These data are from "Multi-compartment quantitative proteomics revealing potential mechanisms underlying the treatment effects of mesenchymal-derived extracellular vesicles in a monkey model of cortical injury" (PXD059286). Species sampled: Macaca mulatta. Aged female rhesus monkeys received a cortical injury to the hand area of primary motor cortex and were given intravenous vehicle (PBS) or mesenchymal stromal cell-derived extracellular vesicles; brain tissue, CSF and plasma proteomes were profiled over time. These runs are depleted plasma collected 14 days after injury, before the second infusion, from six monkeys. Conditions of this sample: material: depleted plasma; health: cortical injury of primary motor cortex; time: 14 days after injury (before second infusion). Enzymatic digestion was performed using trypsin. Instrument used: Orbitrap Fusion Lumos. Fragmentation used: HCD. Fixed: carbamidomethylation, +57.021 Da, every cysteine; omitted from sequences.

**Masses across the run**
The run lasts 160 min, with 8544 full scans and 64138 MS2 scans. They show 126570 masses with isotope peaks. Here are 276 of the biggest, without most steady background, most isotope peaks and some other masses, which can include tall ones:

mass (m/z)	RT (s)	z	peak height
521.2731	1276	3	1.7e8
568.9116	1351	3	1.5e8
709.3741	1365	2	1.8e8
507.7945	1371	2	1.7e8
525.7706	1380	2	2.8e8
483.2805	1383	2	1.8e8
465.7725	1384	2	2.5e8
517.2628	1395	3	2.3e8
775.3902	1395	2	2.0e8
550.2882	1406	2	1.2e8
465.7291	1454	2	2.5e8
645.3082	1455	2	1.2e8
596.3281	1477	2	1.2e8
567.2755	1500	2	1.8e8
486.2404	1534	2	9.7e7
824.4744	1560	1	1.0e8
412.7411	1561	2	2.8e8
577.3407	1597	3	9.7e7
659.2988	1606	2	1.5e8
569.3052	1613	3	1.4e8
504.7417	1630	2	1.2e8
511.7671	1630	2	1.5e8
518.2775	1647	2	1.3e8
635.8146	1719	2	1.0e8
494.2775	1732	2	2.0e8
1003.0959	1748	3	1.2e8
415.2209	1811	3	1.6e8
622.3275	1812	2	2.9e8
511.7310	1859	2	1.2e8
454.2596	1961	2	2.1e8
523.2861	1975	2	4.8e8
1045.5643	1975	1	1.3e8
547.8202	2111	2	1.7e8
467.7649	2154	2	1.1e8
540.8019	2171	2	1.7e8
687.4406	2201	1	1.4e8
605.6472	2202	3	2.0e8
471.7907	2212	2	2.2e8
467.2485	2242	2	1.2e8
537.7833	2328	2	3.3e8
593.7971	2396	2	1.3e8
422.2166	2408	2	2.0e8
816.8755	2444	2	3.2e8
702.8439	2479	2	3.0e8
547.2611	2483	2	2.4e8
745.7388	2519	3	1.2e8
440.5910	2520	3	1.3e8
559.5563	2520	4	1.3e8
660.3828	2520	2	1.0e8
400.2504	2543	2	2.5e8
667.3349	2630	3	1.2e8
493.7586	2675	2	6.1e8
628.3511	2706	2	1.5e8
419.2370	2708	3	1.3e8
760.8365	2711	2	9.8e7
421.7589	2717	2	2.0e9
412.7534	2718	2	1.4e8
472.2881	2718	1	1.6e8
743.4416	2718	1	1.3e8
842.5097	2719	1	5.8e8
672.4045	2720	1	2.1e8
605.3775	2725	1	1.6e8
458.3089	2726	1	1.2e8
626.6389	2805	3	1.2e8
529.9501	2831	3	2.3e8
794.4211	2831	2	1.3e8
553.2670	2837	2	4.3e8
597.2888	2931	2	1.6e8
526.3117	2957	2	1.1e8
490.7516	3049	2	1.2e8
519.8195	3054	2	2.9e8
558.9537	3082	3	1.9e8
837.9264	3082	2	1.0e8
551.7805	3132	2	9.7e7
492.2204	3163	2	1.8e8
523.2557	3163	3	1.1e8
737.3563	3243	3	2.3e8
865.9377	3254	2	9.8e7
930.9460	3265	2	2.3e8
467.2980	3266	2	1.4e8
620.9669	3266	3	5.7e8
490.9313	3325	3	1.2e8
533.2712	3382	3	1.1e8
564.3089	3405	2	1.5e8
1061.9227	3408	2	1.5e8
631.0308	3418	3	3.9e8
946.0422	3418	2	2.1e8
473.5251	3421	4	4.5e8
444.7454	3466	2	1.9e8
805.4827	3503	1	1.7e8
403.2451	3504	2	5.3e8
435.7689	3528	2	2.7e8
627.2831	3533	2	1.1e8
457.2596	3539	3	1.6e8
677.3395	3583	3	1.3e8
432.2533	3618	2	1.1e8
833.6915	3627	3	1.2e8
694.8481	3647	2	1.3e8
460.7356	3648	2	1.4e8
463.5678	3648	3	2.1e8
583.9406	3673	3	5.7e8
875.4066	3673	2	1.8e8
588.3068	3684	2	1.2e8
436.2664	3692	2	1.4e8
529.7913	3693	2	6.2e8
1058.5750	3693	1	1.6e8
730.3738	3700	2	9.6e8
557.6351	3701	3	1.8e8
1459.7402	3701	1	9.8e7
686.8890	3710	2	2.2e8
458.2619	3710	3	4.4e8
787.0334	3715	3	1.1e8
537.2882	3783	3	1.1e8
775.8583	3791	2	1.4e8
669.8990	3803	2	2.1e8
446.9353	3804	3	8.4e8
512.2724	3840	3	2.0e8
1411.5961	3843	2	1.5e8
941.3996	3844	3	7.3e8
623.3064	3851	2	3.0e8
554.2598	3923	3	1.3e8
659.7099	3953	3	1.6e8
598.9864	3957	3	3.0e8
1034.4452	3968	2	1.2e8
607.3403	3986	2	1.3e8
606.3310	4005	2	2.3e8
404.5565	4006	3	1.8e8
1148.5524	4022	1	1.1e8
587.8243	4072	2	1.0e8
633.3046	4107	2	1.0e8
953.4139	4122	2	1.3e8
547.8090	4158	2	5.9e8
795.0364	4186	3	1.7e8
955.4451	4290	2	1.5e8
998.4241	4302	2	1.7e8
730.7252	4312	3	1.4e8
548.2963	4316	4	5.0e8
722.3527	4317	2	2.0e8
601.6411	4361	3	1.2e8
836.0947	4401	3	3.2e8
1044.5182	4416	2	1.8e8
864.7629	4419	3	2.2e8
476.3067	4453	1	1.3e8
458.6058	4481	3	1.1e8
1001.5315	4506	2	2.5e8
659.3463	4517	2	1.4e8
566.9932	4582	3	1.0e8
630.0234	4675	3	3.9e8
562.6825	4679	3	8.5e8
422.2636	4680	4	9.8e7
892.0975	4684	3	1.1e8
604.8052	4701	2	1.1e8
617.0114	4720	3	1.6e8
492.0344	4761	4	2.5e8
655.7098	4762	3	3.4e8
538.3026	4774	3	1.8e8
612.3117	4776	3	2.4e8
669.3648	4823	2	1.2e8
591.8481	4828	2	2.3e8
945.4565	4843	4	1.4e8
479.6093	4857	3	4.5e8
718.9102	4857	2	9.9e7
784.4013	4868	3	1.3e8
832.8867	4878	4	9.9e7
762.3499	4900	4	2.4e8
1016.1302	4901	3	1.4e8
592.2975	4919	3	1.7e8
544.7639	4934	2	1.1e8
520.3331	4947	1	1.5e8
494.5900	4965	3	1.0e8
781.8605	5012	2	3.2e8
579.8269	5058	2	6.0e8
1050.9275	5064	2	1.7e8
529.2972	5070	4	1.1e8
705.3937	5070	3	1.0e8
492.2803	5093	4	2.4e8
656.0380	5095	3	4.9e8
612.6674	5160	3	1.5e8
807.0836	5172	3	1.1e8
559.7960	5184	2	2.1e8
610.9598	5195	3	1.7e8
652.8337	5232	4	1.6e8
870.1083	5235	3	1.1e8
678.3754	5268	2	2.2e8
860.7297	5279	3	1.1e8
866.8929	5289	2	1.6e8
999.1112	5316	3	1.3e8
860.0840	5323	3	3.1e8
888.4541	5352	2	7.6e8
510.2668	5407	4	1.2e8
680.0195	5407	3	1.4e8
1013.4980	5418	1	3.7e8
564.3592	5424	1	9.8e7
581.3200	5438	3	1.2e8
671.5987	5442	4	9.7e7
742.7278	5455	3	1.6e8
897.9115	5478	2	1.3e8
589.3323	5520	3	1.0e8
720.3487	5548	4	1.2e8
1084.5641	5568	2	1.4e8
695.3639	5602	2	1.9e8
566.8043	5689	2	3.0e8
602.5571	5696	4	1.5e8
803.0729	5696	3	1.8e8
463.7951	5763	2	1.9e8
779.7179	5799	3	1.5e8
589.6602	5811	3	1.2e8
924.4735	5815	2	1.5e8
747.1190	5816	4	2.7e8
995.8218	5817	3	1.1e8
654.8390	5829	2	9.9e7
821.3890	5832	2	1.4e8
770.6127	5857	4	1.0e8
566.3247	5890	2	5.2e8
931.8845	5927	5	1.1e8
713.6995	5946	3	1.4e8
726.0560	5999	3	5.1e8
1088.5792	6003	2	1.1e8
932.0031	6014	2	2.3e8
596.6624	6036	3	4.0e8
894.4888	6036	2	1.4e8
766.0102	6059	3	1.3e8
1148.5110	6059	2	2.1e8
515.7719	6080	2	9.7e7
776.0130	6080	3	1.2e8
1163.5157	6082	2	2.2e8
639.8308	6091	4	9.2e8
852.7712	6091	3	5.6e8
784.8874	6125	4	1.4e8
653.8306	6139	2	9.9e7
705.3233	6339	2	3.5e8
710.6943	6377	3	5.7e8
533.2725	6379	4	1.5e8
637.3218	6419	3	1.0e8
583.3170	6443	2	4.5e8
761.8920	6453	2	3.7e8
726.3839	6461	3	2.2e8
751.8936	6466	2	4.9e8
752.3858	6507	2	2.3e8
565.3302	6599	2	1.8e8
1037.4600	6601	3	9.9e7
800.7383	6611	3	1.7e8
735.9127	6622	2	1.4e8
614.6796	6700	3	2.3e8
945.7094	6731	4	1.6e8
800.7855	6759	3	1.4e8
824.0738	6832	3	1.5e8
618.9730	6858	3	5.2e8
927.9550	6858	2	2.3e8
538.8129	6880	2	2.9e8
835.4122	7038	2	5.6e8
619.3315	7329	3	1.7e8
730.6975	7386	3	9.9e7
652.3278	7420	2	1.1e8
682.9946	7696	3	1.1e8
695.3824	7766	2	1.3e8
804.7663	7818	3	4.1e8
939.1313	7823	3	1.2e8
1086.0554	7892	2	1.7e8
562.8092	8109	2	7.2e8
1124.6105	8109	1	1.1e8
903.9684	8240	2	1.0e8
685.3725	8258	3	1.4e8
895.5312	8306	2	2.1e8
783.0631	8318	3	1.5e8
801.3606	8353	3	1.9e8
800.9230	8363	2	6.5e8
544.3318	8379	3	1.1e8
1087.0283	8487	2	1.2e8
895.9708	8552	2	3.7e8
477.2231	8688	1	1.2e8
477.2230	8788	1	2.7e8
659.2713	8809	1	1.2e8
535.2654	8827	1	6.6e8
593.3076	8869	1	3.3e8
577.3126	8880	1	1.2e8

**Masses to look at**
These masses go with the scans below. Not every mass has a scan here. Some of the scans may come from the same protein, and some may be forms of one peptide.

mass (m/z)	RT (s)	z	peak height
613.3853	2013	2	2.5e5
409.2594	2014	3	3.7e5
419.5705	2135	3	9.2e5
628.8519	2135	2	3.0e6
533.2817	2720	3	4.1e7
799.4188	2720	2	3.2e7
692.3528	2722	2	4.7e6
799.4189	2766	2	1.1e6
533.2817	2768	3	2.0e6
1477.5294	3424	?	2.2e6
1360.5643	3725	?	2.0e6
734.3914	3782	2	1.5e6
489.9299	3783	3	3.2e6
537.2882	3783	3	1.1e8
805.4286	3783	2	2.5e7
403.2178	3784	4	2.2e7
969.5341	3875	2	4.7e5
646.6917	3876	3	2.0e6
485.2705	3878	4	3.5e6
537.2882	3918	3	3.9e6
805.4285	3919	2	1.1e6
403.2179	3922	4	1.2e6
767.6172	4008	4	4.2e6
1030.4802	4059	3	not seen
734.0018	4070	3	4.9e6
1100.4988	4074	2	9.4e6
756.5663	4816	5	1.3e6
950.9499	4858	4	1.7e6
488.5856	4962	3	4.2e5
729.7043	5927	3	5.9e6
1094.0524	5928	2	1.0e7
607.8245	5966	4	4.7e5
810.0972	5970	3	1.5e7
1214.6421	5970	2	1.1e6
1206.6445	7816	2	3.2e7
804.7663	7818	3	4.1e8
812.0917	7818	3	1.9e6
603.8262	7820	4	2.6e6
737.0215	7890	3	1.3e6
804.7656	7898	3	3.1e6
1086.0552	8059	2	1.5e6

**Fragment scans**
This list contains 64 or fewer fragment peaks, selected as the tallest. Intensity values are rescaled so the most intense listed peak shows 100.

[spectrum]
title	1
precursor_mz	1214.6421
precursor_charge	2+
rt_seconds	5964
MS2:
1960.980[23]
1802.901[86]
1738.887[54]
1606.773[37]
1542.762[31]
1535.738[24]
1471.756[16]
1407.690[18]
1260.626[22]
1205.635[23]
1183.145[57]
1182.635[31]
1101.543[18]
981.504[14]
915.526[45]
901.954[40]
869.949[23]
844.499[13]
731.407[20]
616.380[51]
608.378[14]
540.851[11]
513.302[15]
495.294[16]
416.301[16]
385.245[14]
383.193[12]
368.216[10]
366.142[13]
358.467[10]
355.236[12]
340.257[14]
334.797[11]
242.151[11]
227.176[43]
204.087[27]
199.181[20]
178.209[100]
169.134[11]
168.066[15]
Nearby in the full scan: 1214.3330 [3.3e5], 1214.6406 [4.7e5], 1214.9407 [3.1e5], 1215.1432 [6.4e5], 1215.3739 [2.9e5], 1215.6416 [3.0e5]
Ranking:
1. ILLQGTPVAQM(ox)TEDAIDAERLK: near certain
Protein: Complement C3 (C3, H9EXI6)
Assigned peaks: [(199.18, "a2"), (227.18, "b2"), (242.15, "internal LQ"), (340.26, "b3"), (355.24, "internal LLQ"), (416.30, "y3"), (608.38, "b6-18"), (616.38, "y5"), (731.41, "y6"), (844.50, "y7"), (869.95, "y16-64^2+"), (901.95, "y16^2+"), (915.53, "y8"), (1101.54, "y20^2+"), (1205.64, "p-18^2+"), (1260.63, "y11"), (1407.69, "y12"), (1535.74, "y13"), (1606.77, "y14"), (1802.90, "y16"), (1960.98, "y18")]

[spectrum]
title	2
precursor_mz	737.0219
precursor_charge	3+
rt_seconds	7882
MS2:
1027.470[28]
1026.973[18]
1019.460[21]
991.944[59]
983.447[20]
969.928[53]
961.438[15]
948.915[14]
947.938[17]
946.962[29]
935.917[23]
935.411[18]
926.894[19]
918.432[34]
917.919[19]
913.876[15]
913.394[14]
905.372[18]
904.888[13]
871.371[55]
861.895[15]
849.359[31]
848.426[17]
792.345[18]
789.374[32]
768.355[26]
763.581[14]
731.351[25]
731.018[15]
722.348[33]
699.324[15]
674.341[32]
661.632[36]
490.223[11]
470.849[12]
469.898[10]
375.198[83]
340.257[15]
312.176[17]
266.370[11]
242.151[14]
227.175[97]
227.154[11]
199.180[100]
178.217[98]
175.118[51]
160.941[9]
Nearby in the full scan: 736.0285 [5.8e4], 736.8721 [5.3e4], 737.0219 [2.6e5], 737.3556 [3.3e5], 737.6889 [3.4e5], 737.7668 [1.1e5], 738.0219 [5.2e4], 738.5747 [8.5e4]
Ranking: no peptide assigned

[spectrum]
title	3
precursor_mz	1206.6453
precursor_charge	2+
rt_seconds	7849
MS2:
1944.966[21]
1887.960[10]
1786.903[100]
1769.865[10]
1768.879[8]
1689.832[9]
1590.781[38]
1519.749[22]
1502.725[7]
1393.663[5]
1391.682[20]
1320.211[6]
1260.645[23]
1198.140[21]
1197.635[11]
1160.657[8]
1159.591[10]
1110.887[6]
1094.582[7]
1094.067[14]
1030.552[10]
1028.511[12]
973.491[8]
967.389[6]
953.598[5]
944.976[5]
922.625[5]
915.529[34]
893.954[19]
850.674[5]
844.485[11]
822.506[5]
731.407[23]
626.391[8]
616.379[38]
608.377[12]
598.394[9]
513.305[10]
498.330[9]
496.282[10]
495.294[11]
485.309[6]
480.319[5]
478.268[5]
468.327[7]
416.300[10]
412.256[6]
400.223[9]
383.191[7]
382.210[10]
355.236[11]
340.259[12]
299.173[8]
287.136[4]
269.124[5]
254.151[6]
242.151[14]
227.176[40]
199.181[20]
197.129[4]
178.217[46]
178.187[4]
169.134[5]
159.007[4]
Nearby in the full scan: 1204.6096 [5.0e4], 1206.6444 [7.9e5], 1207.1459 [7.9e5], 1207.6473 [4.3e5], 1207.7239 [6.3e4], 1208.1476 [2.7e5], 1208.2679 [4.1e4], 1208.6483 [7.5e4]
Against scan 1, this peptide measures about 15.99 Da lighter. Recurring here: scan 1's b2, b3, y3, y5, y6, y7, y8 and y11. Moved by the same mass, divided by the ion's charge: scan 1's y12 to 1391.68, y13 to 1519.75, y14 to 1590.78, y16 to 1786.90, y16^2+ to 893.95.
Ranking:
1. ILLQGTPVAQMTEDAIDAERLK: near certain
Protein: Complement C3 (C3, H9EXI6)
Assigned peaks: [(169.13, "internal PV-28"), (197.13, "internal PV"), (199.18, "a2"), (227.18, "b2"), (242.15, "internal LQ"), (269.12, "internal QGT-18"), (287.14, "internal QGT"), (299.17, "internal LQG"), (340.26, "b3"), (355.24, "internal LLQ"), (400.22, "internal LQGT"), (412.26, "internal LLQG"), (416.30, "y3"), (598.39, "a6"), (608.38, "b6-18"), (616.38, "y5"), (626.39, "b6"), (731.41, "y6"), (822.51, "b8"), (844.49, "y7"), (893.95, "y16^2+"), (915.53, "y8"), (1028.51, "y19-17^2+"), (1030.55, "y9"), (1159.59, "y10"), (1197.64, "p-18^2+"), (1198.14, "p-17^2+"), (1260.65, "y11"), (1391.68, "y12"), (1502.73, "y13-17"), (1519.75, "y13"), (1590.78, "y14"), (1689.83, "y15"), (1768.88, "y16-18"), (1769.87, "y16-17"), (1786.90, "y16"), (1887.96, "y17"), (1944.97, "y18")]

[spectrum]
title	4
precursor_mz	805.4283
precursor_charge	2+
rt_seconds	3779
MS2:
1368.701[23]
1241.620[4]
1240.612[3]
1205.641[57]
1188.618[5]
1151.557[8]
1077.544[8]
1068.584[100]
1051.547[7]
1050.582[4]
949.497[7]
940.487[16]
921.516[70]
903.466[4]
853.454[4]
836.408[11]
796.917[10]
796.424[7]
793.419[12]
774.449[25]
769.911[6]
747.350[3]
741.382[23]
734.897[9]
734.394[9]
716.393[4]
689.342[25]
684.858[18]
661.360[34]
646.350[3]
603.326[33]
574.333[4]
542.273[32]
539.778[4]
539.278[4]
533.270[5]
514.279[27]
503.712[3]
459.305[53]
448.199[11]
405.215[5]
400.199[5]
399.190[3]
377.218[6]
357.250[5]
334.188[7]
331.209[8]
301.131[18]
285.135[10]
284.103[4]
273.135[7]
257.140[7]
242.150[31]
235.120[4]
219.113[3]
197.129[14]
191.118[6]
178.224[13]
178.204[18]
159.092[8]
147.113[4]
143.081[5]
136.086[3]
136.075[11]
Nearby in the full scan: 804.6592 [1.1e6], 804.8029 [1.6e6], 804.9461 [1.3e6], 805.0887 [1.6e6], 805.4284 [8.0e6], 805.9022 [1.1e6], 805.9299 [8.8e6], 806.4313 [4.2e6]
Ranking:
1. AAVYHFFISDGVRK: near certain
Protein: Complement C3 (C3, H9EXI6)
Assigned peaks: [(136.08, "immonium Y"), (143.08, "b2"), (147.11, "y1"), (242.15, "b3"), (257.14, "internal HF-28"), (273.14, "internal YH-28"), (285.14, "internal HF"), (301.13, "internal YH"), (377.22, "a4"), (400.20, "internal VYH"), (405.22, "b4"), (448.20, "internal YHF"), (459.31, "y4"), (514.28, "a5"), (542.27, "b5"), (574.33, "y5"), (603.33, "y10^2+"), (661.36, "y6"), (684.86, "y11^2+"), (689.34, "b6"), (734.39, "y12^2+"), (734.90, "y12^2+ M+1"), (769.91, "y13^2+"), (774.45, "y7"), (796.42, "p-18^2+"), (796.92, "p-17^2+"), (836.41, "b7"), (921.52, "y8"), (949.50, "b8"), (1050.58, "y9-18"), (1068.58, "y9"), (1151.56, "b10"), (1188.62, "y10-17"), (1205.64, "y10"), (1368.70, "y11")]

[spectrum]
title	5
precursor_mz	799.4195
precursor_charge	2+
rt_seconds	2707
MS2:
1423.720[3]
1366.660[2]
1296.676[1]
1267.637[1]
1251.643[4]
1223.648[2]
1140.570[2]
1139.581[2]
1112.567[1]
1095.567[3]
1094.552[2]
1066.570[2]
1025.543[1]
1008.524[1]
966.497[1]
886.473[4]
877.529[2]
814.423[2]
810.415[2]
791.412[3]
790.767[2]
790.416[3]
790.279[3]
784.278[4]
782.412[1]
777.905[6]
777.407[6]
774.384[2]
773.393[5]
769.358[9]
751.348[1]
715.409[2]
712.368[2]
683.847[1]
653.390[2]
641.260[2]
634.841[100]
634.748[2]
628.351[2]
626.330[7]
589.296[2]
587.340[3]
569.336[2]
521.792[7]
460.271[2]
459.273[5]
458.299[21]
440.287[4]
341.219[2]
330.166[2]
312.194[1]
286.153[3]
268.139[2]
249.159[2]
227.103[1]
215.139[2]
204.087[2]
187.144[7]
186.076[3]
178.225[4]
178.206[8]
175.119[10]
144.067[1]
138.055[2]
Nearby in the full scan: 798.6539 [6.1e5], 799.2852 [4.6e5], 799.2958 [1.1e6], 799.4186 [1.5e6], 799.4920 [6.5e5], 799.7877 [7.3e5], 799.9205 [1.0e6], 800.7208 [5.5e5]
Ranking:
1. TLDPERLGQEGVQR: near certain
Protein: Complement C3 (C3, H9EXI6)
Assigned peaks: [(175.12, "y1"), (187.14, "a2"), (215.14, "b2"), (227.10, "internal PE"), (286.15, "y2-17"), (330.17, "b3"), (459.27, "y4"), (521.79, "y9^2+"), (626.33, "y11-17^2+"), (634.84, "y11^2+"), (683.85, "y12-17^2+"), (712.37, "b6"), (773.39, "y7"), (790.42, "p-18^2+"), (886.47, "y8"), (1025.54, "y9-17"), (1139.58, "b10"), (1251.64, "y11-17"), (1366.66, "y12-17"), (1423.72, "b13")]

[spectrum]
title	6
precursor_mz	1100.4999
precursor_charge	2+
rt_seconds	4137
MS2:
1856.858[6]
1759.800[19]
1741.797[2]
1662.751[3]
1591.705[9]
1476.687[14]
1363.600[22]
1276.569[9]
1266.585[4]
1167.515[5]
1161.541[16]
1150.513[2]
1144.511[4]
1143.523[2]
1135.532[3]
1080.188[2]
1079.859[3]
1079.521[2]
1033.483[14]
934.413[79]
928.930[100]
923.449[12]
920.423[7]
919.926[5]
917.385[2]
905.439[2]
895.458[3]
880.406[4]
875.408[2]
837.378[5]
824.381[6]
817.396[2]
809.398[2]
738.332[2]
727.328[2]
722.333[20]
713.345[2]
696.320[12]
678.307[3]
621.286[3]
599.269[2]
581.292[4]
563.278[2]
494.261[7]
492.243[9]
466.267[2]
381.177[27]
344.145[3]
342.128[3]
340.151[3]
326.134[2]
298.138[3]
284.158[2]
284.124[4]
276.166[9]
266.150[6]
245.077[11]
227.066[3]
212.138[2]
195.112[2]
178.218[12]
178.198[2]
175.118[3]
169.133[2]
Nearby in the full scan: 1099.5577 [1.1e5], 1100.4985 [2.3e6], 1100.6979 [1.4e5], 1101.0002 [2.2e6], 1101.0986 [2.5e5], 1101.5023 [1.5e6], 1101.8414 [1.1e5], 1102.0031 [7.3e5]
Ranking:
1. EDVPPADLSDQVPDTESETR: near certain
Protein: Complement C3 (C3, H9EXI6)
Assigned peaks: [(175.12, "y1"), (195.11, "internal PP"), (227.07, "b2-18"), (245.08, "b2"), (266.15, "internal PPA"), (276.17, "y2"), (284.12, "internal PAD"), (326.13, "b3-18"), (344.15, "b3"), (381.18, "internal PPAD"), (492.24, "y4"), (494.26, "internal PPADL"), (581.29, "internal PPADLS"), (599.27, "internal PADLSD"), (621.29, "y5"), (722.33, "y6"), (880.41, "y16^2+"), (917.39, "y8-17"), (919.93, "y17-18^2+"), (920.42, "y17-17^2+"), (928.93, "y17^2+"), (934.41, "y8"), (1033.48, "y9"), (1143.52, "y10-18"), (1144.51, "y10-17"), (1161.54, "y10"), (1167.52, "b11"), (1266.59, "b12"), (1276.57, "y11"), (1363.60, "y12"), (1476.69, "y13"), (1591.71, "y14"), (1662.75, "y15"), (1741.80, "y16-18"), (1759.80, "y16"), (1856.86, "y17")]

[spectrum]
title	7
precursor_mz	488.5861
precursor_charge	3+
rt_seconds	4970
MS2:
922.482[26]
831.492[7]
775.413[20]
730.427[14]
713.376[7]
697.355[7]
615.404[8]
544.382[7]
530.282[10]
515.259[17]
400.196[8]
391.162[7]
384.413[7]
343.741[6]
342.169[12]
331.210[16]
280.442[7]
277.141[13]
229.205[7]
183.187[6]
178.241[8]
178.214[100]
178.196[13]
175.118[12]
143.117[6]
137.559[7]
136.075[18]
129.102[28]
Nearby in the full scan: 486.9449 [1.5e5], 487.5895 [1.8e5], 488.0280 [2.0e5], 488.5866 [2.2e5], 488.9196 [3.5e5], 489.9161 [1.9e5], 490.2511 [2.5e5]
Compared with scan 4, the neutral mass is about 146.11 Da lighter. Moved by the same mass: scan 4's y6 to 515.26 (y5 here), y8 to 775.41 (y7 here), y9 to 922.48 (y8 here).
Ranking:
1. AAVYHFFISD(-h2o)GVR: toss-up
2. AAVYHFFIS(-h2o)DGVR: toss-up
Protein: Complement C3 (C3, H9EXI6)
Assigned peaks under the best match: [(136.08, "immonium Y"), (175.12, "y1"), (331.21, "y3"), (515.26, "y5"), (775.41, "y7"), (922.48, "y8")]

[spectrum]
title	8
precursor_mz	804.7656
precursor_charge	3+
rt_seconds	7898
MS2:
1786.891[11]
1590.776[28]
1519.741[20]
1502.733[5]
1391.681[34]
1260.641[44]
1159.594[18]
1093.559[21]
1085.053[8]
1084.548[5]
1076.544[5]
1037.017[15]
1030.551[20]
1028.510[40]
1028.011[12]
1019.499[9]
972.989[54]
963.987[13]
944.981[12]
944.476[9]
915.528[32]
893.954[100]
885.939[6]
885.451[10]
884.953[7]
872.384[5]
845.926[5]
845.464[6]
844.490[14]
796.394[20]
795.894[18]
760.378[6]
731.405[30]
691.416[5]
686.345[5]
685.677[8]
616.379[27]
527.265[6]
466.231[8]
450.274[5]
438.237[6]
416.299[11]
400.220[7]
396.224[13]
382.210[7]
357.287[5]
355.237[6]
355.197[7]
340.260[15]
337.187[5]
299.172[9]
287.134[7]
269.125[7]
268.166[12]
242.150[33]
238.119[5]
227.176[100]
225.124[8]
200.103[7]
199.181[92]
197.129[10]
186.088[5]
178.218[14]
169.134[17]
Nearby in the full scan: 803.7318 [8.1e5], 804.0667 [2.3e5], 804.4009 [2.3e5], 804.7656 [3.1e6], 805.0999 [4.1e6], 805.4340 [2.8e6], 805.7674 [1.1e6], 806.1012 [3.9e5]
Same neutral mass as scan 3, at another charge. Recurring here: scan 3's y9, y10, y11, y12, y13, y14, y16 and y16^2+.
Ranking:
1. ILLQGTPVAQMTEDAIDAERLK: near certain
Protein: Complement C3 (C3, H9EXI6)
Assigned peaks: [(169.13, "internal PV-28"), (186.09, "internal QG"), (197.13, "internal PV"), (199.18, "a2"), (200.10, "internal AQ"), (227.18, "b2"), (242.15, "internal LQ"), (268.17, "internal PVA"), (269.13, "internal QGT-18"), (287.13, "internal QGT"), (299.17, "internal LQG"), (340.26, "b3"), (355.20, "internal GTPV"), (355.24, "internal LLQ"), (396.22, "internal PVAQ"), (400.22, "internal LQGT"), (416.30, "y3"), (527.27, "internal PVAQM"), (616.38, "y5"), (731.41, "y6"), (760.38, "y13^2+"), (795.89, "y14^2+"), (796.39, "y14^2+ M+1"), (844.49, "y7"), (884.95, "y16-18^2+"), (885.45, "y16-18^2+ M+1"), (893.95, "y16^2+"), (915.53, "y8"), (944.48, "y17^2+"), (944.98, "y17^2+ M+1"), (963.99, "y18-18^2+"), (972.99, "y18^2+"), (1028.01, "y19-18^2+"), (1028.51, "y19-17^2+"), (1030.55, "y9"), (1037.02, "y19^2+"), (1084.55, "y20-18^2+"), (1085.05, "y20-17^2+"), (1093.56, "y20^2+"), (1159.59, "y10"), (1260.64, "y11"), (1391.68, "y12"), (1519.74, "y13"), (1590.78, "y14"), (1786.89, "y16")]

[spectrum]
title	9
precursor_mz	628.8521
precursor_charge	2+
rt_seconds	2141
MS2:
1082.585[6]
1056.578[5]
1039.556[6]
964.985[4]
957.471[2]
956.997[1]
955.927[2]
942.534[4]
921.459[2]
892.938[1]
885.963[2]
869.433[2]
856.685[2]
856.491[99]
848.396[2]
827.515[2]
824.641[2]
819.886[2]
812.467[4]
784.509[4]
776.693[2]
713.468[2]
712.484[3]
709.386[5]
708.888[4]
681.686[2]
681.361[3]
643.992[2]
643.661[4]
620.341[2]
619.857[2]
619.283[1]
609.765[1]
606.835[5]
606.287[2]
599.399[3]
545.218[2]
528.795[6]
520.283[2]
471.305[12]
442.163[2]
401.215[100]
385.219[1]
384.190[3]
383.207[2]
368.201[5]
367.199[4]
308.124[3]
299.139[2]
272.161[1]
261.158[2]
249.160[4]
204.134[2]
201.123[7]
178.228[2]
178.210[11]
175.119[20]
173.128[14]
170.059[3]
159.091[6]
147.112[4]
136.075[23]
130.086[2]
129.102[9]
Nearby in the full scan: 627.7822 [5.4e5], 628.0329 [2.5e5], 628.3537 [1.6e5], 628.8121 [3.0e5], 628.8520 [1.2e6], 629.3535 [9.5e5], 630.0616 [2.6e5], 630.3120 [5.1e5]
Ranking:
1. TVAVRTLDPER: very likely
Protein: Complement C3 (C3, H9EXI6)
Assigned peaks: [(173.13, "a2"), (175.12, "y1"), (201.12, "b2"), (272.16, "b3"), (383.21, "y3-18"), (384.19, "y3-17"), (401.22, "y3"), (520.28, "y9-17^2+"), (528.80, "y9^2+"), (620.34, "p-17^2+"), (856.49, "b8"), (1039.56, "y9-17"), (1056.58, "y9"), (1082.59, "b10")]

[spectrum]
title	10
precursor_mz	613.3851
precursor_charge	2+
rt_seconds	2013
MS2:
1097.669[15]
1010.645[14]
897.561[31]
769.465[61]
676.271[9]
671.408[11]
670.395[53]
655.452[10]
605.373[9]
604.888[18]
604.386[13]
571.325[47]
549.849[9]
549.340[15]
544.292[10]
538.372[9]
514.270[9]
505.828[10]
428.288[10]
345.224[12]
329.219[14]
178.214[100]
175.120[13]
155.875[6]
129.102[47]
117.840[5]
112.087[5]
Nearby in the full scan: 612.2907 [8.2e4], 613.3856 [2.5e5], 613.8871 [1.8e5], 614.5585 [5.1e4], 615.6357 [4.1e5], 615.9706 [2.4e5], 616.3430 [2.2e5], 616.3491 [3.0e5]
Ranking:
1. KSLKVVPEGIR: near certain
Protein: Complement C3 (C3, H9EXI6)
Assigned peaks: [(112.09, "immonium R-17"), (175.12, "y1"), (329.22, "b3"), (345.22, "y3"), (428.29, "internal SLKV"), (505.83, "y9^2+"), (538.37, "b5-18"), (549.34, "y10^2+"), (571.33, "y5"), (604.39, "p-18^2+"), (604.89, "p-18^2+ M+1"), (655.45, "b6"), (670.40, "y6"), (769.47, "y7"), (897.56, "y8"), (1010.65, "y9"), (1097.67, "y10")]

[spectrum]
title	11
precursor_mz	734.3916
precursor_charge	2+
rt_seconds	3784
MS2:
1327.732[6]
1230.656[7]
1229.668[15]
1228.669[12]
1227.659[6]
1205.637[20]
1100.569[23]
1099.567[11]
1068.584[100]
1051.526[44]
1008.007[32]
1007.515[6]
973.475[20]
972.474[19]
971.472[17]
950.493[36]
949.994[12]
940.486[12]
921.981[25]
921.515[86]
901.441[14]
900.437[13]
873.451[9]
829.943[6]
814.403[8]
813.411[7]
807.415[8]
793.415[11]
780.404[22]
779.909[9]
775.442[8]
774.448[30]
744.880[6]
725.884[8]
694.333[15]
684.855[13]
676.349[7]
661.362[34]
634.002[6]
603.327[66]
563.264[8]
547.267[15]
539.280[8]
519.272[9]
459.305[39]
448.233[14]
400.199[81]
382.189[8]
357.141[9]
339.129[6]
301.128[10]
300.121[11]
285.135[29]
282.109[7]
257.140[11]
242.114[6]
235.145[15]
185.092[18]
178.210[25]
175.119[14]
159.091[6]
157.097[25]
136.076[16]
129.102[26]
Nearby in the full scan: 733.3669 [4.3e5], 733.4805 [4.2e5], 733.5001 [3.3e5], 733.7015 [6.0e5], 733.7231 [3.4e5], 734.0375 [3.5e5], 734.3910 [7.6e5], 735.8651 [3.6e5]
Relative to scan 4, this peptide measures about 142.07 Da lighter. The two peak together, so the shorter may have broken off the longer in the ion source. Recurring here: scan 4's y4, y6, y7, y8, y9, y10, y10^2+ and y11^2+. Moved by the same mass: scan 4's b5 to 400.20 (b3 here), b6 to 547.27 (b4 here), b7 to 694.33 (b5 here), b8 to 807.42 (b6 here).
Ranking:
1. VYHFFISDGVRK: near certain
Protein: Complement C3 (C3, H9EXI6)
Assigned peaks: [(129.10, "y1-18"), (136.08, "immonium Y"), (157.10, "internal GV"), (235.15, "a2"), (257.14, "internal HF-28"), (285.14, "internal HF"), (301.13, "internal YH"), (382.19, "b3-18"), (400.20, "b3"), (459.31, "y4"), (519.27, "a4"), (547.27, "b4"), (603.33, "y10^2+"), (661.36, "y6"), (676.35, "y11-17^2+"), (684.86, "y11^2+"), (694.33, "b5"), (725.88, "p-17^2+"), (774.45, "y7"), (807.42, "b6"), (921.52, "y8"), (1068.58, "y9"), (1205.64, "y10")]

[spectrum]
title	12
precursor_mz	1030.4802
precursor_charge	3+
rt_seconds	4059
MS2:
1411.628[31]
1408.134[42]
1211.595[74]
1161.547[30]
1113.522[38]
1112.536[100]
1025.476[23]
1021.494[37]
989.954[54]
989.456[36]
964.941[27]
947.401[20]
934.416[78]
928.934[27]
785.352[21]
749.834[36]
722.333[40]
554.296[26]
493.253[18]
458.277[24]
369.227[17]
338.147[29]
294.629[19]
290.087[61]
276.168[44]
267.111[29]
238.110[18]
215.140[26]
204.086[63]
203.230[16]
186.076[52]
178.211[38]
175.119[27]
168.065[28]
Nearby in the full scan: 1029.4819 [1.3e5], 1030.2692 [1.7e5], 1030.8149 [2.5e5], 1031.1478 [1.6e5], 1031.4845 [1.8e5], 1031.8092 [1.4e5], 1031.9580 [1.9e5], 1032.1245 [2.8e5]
Ranking:
1. LGQEGVQREDVPPADLSDQVPDTESETR with a sodium ion in place of a proton (+21.982 Da) (unlocalised): toss-up
Protein: Complement C3 (C3, H9EXI6), if the peptide is right
Assigned peaks: [(175.12, "y1"), (238.11, "y4-17^2+"), (276.17, "y2"), (722.33, "y6"), (749.83, "y13^2+"), (934.42, "y8"), (964.94, "b18^2+"), (989.46, "y18^2+"), (989.95, "y18^2+ M+1"), (1112.54, "b10"), (1161.55, "y10"), (1211.60, "b11")]

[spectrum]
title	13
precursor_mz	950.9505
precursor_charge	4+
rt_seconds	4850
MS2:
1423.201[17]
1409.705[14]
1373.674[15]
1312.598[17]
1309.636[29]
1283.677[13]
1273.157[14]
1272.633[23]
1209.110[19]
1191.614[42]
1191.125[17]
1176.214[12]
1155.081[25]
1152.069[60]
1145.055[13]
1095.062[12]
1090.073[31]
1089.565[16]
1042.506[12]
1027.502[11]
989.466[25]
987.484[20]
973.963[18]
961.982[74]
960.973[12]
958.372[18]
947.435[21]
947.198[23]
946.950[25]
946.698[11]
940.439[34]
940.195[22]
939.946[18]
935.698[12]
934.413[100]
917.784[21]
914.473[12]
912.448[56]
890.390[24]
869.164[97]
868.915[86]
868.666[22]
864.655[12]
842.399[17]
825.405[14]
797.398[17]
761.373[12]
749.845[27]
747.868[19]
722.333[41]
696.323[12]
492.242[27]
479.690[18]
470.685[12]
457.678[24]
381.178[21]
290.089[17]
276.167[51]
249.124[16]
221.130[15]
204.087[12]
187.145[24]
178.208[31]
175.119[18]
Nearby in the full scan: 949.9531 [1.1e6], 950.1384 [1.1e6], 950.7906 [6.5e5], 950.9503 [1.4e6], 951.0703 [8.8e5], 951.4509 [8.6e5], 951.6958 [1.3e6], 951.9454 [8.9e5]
Ranking: not identified

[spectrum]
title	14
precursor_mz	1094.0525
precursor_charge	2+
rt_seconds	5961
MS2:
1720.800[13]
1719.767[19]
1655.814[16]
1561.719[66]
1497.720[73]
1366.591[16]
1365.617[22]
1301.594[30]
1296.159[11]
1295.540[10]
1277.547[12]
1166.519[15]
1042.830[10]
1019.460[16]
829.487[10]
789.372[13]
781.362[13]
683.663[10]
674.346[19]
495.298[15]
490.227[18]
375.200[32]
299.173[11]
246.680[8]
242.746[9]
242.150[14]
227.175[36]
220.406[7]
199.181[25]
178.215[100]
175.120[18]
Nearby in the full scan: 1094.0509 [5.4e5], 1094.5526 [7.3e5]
Compared with scan 1, this peptide measures about 241.18 Da lighter. The peaks in common include that scan's b2. Shifted by that mass: that scan's y3 to 175.12 (y1 here), y5 to 375.20 (y3 here), y6 to 490.23 (y4 here), y8 to 674.35 (y6 here), y11 to 1019.46 (y9 here).
Ranking:
1. ILLQGTPVAQM(ox)TEDAIDAER: near certain
Protein: Complement C3 (C3, H9EXI6)
Assigned peaks: [(175.12, "y1"), (199.18, "a2"), (227.18, "b2"), (242.15, "internal LQ"), (299.17, "internal LQG"), (375.20, "y3"), (490.23, "y4"), (674.35, "y6"), (781.36, "y14^2+"), (789.37, "y7"), (1019.46, "y9"), (1166.52, "y10"), (1277.55, "y11-17"), (1301.59, "y12-64"), (1365.62, "y12"), (1497.72, "y14-64"), (1561.72, "y14"), (1719.77, "y16")]

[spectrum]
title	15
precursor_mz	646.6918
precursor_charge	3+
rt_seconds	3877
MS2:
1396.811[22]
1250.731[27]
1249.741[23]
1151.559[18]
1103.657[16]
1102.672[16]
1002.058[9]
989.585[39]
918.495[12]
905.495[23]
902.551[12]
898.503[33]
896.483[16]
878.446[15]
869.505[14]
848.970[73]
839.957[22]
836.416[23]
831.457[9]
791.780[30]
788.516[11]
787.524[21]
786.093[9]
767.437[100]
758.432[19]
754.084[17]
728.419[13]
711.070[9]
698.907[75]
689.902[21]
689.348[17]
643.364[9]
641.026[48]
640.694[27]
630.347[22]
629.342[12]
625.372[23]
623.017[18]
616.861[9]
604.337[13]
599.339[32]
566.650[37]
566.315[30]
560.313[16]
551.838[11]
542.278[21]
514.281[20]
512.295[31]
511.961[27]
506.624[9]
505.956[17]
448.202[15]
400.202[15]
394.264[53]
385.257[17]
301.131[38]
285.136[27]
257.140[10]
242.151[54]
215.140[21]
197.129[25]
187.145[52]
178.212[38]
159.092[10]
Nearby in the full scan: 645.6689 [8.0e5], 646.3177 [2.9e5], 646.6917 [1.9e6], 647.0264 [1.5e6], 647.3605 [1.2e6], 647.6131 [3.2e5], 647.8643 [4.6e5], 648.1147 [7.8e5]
Against scan 4, this peptide measures about 328.21 Da heavier. Recurring here: that scan's b3, b5, b6, b7 and b10. Moved by the same mass: that scan's y4 to 787.52 (y7 here), y5 to 902.55 (y8 here), y6 to 989.59 (y9 here), y7 to 1102.67 (y10 here), y8 to 1249.74 (y11 here).
Ranking:
1. AAVYHFFISDGVRKSLK: near certain
Protein: Complement C3 (C3, H9EXI6)
Assigned peaks: [(242.15, "b3"), (257.14, "internal HF-28"), (285.14, "internal HF"), (301.13, "internal YH"), (385.26, "y7-18^2+"), (394.26, "y7^2+"), (400.20, "internal VYH"), (448.20, "internal YHF"), (514.28, "a5"), (542.28, "b5"), (551.84, "y10^2+"), (566.32, "y14^3+"), (566.65, "y14^3+ M+1"), (599.34, "y15^3+"), (616.86, "y11-17^2+"), (623.02, "y16^3+"), (625.37, "y11^2+"), (640.69, "p-18^3+"), (641.03, "p-17^3+"), (689.35, "b6"), (689.90, "y12-18^2+"), (698.91, "y12^2+"), (758.43, "y13-18^2+"), (767.44, "y13^2+"), (787.52, "y7"), (836.42, "b7"), (839.96, "y14-18^2+"), (848.97, "y14^2+"), (896.48, "b16^2+"), (898.50, "y15^2+"), (902.55, "y8"), (989.59, "y9"), (1102.67, "y10"), (1151.56, "b10"), (1249.74, "y11"), (1396.81, "y12")]

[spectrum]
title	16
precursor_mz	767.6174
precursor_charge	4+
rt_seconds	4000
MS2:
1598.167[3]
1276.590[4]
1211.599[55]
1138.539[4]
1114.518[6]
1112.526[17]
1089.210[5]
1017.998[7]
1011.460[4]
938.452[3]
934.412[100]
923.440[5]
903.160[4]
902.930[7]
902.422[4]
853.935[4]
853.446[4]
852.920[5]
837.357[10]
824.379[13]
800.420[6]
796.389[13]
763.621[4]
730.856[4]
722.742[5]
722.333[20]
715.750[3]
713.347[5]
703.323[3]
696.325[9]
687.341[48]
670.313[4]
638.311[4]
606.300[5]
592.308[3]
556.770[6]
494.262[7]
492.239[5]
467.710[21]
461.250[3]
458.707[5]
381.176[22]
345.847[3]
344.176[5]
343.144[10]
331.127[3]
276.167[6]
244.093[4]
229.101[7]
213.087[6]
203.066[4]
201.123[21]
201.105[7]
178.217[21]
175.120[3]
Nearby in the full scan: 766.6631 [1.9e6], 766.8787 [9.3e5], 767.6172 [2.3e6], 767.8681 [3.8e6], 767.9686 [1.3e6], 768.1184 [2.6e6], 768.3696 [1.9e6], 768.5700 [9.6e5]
Against scan 6, the neutral mass is about 867.46 Da heavier. The peaks in common include that scan's y1, y2, y4, y6 and y8. Shifted by that mass: scan 6's b2 to 1112.53 (b10 here), b3 to 1211.60 (b11 here).
Ranking:
1. LGQEGVQREDVPPADLSDQVPDTESETR: very likely
Protein: Complement C3 (C3, H9EXI6)
Assigned peaks: [(175.12, "y1"), (201.12, "internal LS"), (203.07, "internal SD"), (213.09, "internal PD"), (244.09, "internal DQ"), (276.17, "y2"), (331.13, "internal SDQ"), (381.18, "internal PPAD"), (458.71, "y8-18^2+"), (467.71, "y8^2+"), (492.24, "y4"), (494.26, "internal PPADL"), (556.77, "b10^2+"), (606.30, "b11^2+"), (722.33, "y6"), (796.39, "b15^2+"), (837.36, "y7"), (852.92, "b16^2+"), (934.41, "y8"), (1018.00, "b19^2+"), (1112.53, "b10"), (1211.60, "b11")]

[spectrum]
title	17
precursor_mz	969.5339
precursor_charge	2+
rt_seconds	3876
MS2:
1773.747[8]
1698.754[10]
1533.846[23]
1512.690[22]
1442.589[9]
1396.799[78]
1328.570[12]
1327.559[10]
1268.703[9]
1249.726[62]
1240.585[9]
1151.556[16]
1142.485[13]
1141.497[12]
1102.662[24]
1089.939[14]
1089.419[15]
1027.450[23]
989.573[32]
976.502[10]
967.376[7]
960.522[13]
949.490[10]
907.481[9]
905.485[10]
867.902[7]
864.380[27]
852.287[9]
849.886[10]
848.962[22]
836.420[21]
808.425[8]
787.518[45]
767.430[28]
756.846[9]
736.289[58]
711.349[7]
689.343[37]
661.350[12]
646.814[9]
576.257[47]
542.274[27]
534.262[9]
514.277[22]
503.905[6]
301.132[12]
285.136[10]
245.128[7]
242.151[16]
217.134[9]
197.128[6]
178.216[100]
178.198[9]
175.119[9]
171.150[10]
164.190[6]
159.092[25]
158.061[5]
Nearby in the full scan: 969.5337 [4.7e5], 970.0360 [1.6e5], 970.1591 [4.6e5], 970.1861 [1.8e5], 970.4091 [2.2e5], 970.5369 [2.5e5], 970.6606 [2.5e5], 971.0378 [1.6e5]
The same neutral mass as scan 15, at another charge and at about the same time. Recurring here: scan 15's b10, y7, y9, y10, y11, y12, y13^2+ and y14^2+.
Ranking:
1. AAVYHFFISDGVRKSLK: very likely
Protein: Complement C3 (C3, H9EXI6)
Assigned peaks: [(242.15, "b3"), (285.14, "internal HF"), (301.13, "internal YH"), (514.28, "a5"), (542.27, "b5"), (661.35, "a6"), (689.34, "b6"), (767.43, "y13^2+"), (787.52, "y7"), (836.42, "b7"), (848.96, "y14^2+"), (949.49, "b8"), (960.52, "p-18^2+"), (989.57, "y9"), (1102.66, "y10"), (1151.56, "b10"), (1249.73, "y11"), (1396.80, "y12"), (1533.85, "y13")]

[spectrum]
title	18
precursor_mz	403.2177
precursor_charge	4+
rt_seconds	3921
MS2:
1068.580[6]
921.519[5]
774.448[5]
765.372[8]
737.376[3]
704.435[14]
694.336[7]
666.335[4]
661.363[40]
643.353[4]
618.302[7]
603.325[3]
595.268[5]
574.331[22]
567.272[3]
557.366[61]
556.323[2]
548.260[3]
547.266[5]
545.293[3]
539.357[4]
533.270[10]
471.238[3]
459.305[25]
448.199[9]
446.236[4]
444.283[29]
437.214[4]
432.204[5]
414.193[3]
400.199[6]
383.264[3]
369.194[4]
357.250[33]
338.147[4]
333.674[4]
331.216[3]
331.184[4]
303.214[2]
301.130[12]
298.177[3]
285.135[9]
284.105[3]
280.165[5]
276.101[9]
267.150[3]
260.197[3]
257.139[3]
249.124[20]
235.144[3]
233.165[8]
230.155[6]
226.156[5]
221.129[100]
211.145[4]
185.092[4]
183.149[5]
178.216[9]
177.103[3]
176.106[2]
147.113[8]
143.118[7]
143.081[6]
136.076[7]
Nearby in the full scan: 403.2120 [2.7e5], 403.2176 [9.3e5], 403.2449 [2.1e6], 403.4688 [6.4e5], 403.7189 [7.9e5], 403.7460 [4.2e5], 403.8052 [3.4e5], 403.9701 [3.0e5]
The same neutral mass as scan 4, in a different charge state, but 2 min later. The peaks in common include scan 4's y1, y4, y5, y6, y7, y8, y9 and y10^2+.
Ranking:
1. AAVYHFFISDGVRK: near certain
Protein: Complement C3 (C3, H9EXI6)
Assigned peaks: [(136.08, "immonium Y"), (143.08, "b2"), (147.11, "y1"), (221.13, "y6^3+"), (230.16, "y4^2+"), (257.14, "internal HF-28"), (285.14, "internal HF"), (301.13, "internal YH"), (303.21, "y2"), (331.18, "y6^2+"), (400.20, "internal VYH"), (432.20, "internal HFF"), (448.20, "internal YHF"), (459.31, "y4"), (471.24, "internal AVYH"), (547.27, "internal VYHF"), (556.32, "y5-18"), (567.27, "b10-18^2+"), (574.33, "y5"), (595.27, "internal YHFF"), (603.33, "y10^2+"), (643.35, "y6-18"), (661.36, "y6"), (774.45, "y7"), (921.52, "y8"), (1068.58, "y9")]
Probably mixed in: TFISPIK, charge 2, m/z 403.24; its peaks: b2 249.12, y2 260.20, y3 357.25, y4 444.28, y5 557.37, y6 704.44

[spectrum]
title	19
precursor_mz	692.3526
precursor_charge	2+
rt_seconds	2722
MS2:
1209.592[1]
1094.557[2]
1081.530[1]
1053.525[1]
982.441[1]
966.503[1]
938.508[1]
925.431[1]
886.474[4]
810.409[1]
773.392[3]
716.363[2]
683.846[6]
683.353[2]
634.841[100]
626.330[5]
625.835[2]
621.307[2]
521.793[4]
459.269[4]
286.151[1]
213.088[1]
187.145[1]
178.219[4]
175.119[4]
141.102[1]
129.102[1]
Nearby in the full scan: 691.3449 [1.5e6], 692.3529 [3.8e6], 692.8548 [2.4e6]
Relative to scan 5, the neutral mass is about 214.13 Da lighter. The two peak together, so the shorter may have broken off the longer in the ion source. Recurring here: that scan's y1, y4, y7, y8, y9^2+ and y11^2+. Shifted by that mass: that scan's b10 to 925.43 (b8 here), b13 to 1209.59 (b11 here).
Ranking:
1. DPERLGQEGVQR: near certain
Protein: Complement C3 (C3, H9EXI6)
Assigned peaks: [(175.12, "y1"), (213.09, "b2"), (286.15, "y2-17"), (459.27, "y4"), (521.79, "y9^2+"), (625.84, "y11-18^2+"), (626.33, "y11-17^2+"), (634.84, "y11^2+"), (683.35, "p-18^2+"), (683.85, "p-17^2+"), (716.36, "y6"), (773.39, "y7"), (886.47, "y8"), (925.43, "b8"), (1081.53, "b10"), (1209.59, "b11")]

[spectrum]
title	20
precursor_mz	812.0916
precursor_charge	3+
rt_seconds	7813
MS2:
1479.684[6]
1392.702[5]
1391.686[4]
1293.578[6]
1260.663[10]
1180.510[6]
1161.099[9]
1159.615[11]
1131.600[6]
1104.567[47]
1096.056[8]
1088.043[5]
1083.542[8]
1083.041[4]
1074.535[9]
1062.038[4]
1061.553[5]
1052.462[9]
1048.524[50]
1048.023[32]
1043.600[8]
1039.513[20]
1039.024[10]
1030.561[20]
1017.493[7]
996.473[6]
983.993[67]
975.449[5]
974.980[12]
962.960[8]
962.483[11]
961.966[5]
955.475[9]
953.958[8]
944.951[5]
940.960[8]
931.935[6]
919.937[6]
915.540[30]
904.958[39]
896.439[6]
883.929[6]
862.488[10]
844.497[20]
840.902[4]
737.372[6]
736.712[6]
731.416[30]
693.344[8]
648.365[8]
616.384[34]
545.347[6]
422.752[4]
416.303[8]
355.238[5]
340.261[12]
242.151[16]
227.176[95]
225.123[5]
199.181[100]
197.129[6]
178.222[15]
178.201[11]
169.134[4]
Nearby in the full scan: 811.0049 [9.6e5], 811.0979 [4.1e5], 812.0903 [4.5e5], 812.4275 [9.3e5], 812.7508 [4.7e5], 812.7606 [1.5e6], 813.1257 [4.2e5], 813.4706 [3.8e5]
Ranking: no confident match

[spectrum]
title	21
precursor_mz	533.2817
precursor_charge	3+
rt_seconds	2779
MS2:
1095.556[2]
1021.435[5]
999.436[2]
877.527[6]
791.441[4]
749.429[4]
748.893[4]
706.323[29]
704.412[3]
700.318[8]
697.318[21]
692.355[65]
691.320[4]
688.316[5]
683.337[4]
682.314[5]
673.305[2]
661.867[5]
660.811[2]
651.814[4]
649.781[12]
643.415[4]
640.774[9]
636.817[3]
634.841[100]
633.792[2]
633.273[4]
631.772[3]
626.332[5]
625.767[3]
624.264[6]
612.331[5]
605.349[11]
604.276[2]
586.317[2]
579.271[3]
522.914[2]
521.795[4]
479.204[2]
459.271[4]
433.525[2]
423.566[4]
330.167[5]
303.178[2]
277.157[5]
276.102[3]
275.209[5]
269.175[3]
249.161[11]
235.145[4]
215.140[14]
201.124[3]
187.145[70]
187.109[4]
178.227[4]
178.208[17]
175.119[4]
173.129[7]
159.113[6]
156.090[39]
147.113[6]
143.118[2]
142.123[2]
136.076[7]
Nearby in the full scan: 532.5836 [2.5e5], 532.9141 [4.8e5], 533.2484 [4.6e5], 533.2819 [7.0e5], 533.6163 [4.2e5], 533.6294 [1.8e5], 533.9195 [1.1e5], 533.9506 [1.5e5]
The same neutral mass as scan 5, at another charge. The peaks in common include scan 5's b2, b3, y1, y4, y9^2+ and y11^2+.
Ranking:
1. TLDPERLGQEGVQR: near certain
Protein: Complement C3 (C3, H9EXI6)
Assigned peaks: [(175.12, "y1"), (187.15, "a2"), (215.14, "b2"), (303.18, "y2"), (330.17, "b3"), (423.57, "y11^3+"), (459.27, "y4"), (521.80, "y9^2+"), (586.32, "y10^2+"), (626.33, "y11-17^2+"), (634.84, "y11^2+"), (692.36, "y12^2+"), (748.89, "y13^2+")]

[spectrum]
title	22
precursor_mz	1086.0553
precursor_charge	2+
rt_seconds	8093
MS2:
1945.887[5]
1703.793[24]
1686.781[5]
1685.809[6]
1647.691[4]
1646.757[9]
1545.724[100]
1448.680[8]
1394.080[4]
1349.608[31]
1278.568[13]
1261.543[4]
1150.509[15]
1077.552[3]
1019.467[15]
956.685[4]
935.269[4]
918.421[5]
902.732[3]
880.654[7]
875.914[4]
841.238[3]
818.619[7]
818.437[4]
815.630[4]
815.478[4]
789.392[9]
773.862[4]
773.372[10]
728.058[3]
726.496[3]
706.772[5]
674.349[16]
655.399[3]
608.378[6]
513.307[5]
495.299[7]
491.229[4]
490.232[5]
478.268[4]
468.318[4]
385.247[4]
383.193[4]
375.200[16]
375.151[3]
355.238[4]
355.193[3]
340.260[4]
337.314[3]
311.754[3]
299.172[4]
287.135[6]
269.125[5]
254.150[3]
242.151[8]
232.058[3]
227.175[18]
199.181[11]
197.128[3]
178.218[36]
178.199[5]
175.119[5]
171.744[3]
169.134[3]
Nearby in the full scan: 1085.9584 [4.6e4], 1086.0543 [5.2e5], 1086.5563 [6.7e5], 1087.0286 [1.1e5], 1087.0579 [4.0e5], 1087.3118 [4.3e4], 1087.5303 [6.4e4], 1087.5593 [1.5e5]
Against scan 14, the neutral mass is about 15.99 Da lighter. Shared peaks include that scan's b2, y1, y3, y4, y6 and y9. Shifted by that mass, divided by the ion's charge: that scan's y10 to 1150.51, y12 to 1349.61, y14 to 1545.72, y14^2+ to 773.37, y16 to 1703.79.
Ranking:
1. ILLQGTPVAQMTEDAIDAER: near certain
Protein: Complement C3 (C3, H9EXI6)
Assigned peaks: [(169.13, "internal PV-28"), (175.12, "y1"), (197.13, "internal PV"), (199.18, "a2"), (227.18, "b2"), (242.15, "internal LQ"), (287.14, "y2-17"), (299.17, "internal LQG"), (340.26, "b3"), (375.20, "y3"), (468.32, "b4"), (490.23, "y4"), (608.38, "b6-18"), (674.35, "y6"), (773.37, "y14^2+"), (918.42, "y8"), (1019.47, "y9"), (1077.55, "p-17^2+"), (1150.51, "y10"), (1261.54, "y11-17"), (1278.57, "y11"), (1349.61, "y12"), (1448.68, "y13"), (1545.72, "y14"), (1646.76, "y15"), (1685.81, "y16-18"), (1686.78, "y16-17"), (1703.79, "y16")]

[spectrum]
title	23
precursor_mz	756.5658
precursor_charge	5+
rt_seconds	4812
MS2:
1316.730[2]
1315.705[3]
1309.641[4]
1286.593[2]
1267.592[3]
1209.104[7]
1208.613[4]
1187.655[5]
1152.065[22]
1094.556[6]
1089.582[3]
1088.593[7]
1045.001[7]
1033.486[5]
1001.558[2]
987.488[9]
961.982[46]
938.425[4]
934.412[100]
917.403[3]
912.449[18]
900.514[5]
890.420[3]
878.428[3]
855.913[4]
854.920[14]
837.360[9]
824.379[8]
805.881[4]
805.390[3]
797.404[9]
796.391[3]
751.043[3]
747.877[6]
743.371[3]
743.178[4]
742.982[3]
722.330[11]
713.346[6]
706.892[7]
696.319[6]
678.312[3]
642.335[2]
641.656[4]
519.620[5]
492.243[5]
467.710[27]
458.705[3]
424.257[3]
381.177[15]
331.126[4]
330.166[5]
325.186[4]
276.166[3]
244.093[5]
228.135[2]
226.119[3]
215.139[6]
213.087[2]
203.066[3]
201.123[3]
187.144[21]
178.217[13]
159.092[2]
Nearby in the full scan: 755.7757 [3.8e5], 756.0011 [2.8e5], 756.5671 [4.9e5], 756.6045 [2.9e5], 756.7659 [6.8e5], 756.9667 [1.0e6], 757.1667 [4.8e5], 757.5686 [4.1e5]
Compared with scan 16, the neutral mass is about 711.35 Da heavier. The peaks in common include that scan's y2, y4, y6, y7, y8 and y8^2+. Shifted by that mass, divided by the ion's charge: scan 16's b10^2+ to 912.45 (b16^2+ here), b11^2+ to 961.98 (b17^2+ here), b15^2+ to 1152.07 (b21^2+ here), b16^2+ to 1208.61 (b22^2+ here).
Ranking:
1. TLDPERLGQEGVQREDVPPADLSDQVPDTESETR: very likely
Protein: Complement C3 (C3, H9EXI6)
Assigned peaks: [(187.14, "a2"), (201.12, "internal LS"), (203.07, "internal SD"), (213.09, "internal DP"), (215.14, "b2"), (228.14, "internal VQ"), (244.09, "internal DQ"), (276.17, "y2"), (325.19, "internal QVP"), (330.17, "b3"), (331.13, "internal SDQ"), (381.18, "internal PPAD"), (458.71, "y8-18^2+"), (467.71, "y8^2+"), (492.24, "y4"), (641.66, "b17^3+"), (722.33, "y6"), (837.36, "y7"), (912.45, "b16^2+"), (934.41, "y8"), (961.98, "b17^2+"), (1033.49, "y9"), (1094.56, "b20^2+"), (1152.07, "b21^2+"), (1208.61, "b22^2+"), (1209.10, "b22^2+ M+1"), (1309.64, "b24^2+")]

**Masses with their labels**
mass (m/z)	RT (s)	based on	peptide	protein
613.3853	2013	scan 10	KSLKVVPEGIR	Complement C3 (H9EXI6)
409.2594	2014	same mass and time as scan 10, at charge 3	KSLKVVPEGIR	Complement C3 (H9EXI6)
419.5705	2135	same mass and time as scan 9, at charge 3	TVAVRTLDPER	Complement C3 (H9EXI6)
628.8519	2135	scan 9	TVAVRTLDPER	Complement C3 (H9EXI6)
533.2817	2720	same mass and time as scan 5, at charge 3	TLDPERLGQEGVQR	Complement C3 (H9EXI6)
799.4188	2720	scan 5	TLDPERLGQEGVQR	Complement C3 (H9EXI6)
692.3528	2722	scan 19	DPERLGQEGVQR	Complement C3 (H9EXI6)
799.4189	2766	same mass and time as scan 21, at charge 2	TLDPERLGQEGVQR	Complement C3 (H9EXI6)
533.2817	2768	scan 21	TLDPERLGQEGVQR	Complement C3 (H9EXI6)
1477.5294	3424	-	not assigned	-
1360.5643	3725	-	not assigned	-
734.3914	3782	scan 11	VYHFFISDGVRK	Complement C3 (H9EXI6)
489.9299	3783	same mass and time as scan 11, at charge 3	VYHFFISDGVRK	Complement C3 (H9EXI6)
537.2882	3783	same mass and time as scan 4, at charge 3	AAVYHFFISDGVRK	Complement C3 (H9EXI6)
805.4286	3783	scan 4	AAVYHFFISDGVRK	Complement C3 (H9EXI6)
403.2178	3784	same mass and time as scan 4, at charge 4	AAVYHFFISDGVRK	Complement C3 (H9EXI6)
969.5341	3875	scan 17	AAVYHFFISDGVRKSLK	Complement C3 (H9EXI6)
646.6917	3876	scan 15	AAVYHFFISDGVRKSLK	Complement C3 (H9EXI6)
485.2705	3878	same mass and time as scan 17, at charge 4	AAVYHFFISDGVRKSLK	Complement C3 (H9EXI6)
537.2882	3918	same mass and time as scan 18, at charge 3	AAVYHFFISDGVRK	Complement C3 (H9EXI6)
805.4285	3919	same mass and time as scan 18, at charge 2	AAVYHFFISDGVRK	Complement C3 (H9EXI6)
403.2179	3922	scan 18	AAVYHFFISDGVRK	Complement C3 (H9EXI6)
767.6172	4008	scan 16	LGQEGVQREDVPPADLSDQVPDTESETR	Complement C3 (H9EXI6)
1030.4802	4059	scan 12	LGQEGVQREDVPPADLSDQVPDTESETR plus a sodium ion in place of a proton (+21.982 Da), site not determined (only a guess)	Complement C3 (H9EXI6), if the peptide is right
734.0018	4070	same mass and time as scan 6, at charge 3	EDVPPADLSDQVPDTESETR	Complement C3 (H9EXI6)
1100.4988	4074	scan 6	EDVPPADLSDQVPDTESETR	Complement C3 (H9EXI6)
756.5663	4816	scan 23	TLDPERLGQEGVQREDVPPADLSDQVPDTESETR	Complement C3 (H9EXI6)
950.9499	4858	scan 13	not assigned	-
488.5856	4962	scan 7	AAVYHFFISD(-h2o)GVR (site uncertain)	Complement C3 (H9EXI6)
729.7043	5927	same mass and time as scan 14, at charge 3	ILLQGTPVAQM(ox)TEDAIDAER	Complement C3 (H9EXI6)
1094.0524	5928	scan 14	ILLQGTPVAQM(ox)TEDAIDAER	Complement C3 (H9EXI6)
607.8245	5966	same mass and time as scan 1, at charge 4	ILLQGTPVAQM(ox)TEDAIDAERLK	Complement C3 (H9EXI6)
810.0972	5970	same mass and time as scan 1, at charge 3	ILLQGTPVAQM(ox)TEDAIDAERLK	Complement C3 (H9EXI6)
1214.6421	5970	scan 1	ILLQGTPVAQM(ox)TEDAIDAERLK	Complement C3 (H9EXI6)
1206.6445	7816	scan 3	ILLQGTPVAQMTEDAIDAERLK	Complement C3 (H9EXI6)
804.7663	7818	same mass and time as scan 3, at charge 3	ILLQGTPVAQMTEDAIDAERLK	Complement C3 (H9EXI6)
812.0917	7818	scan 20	not assigned	-
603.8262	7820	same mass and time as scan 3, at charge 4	ILLQGTPVAQMTEDAIDAERLK	Complement C3 (H9EXI6)
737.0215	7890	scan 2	not assigned	-
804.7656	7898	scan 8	ILLQGTPVAQMTEDAIDAERLK	Complement C3 (H9EXI6)
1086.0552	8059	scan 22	ILLQGTPVAQMTEDAIDAER	Complement C3 (H9EXI6)

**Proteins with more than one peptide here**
- Scans 1, 3, 4, 5, 6, 7, 8, 9, 10, 11, 14, 15, 16, 17, 18, 19, 21, 22 and 23: 13 peptides of Complement C3 (C3, H9EXI6). These scans cover residues 914-937 and 941-1001 of its 1663 residues. Scan 12 may belong here too.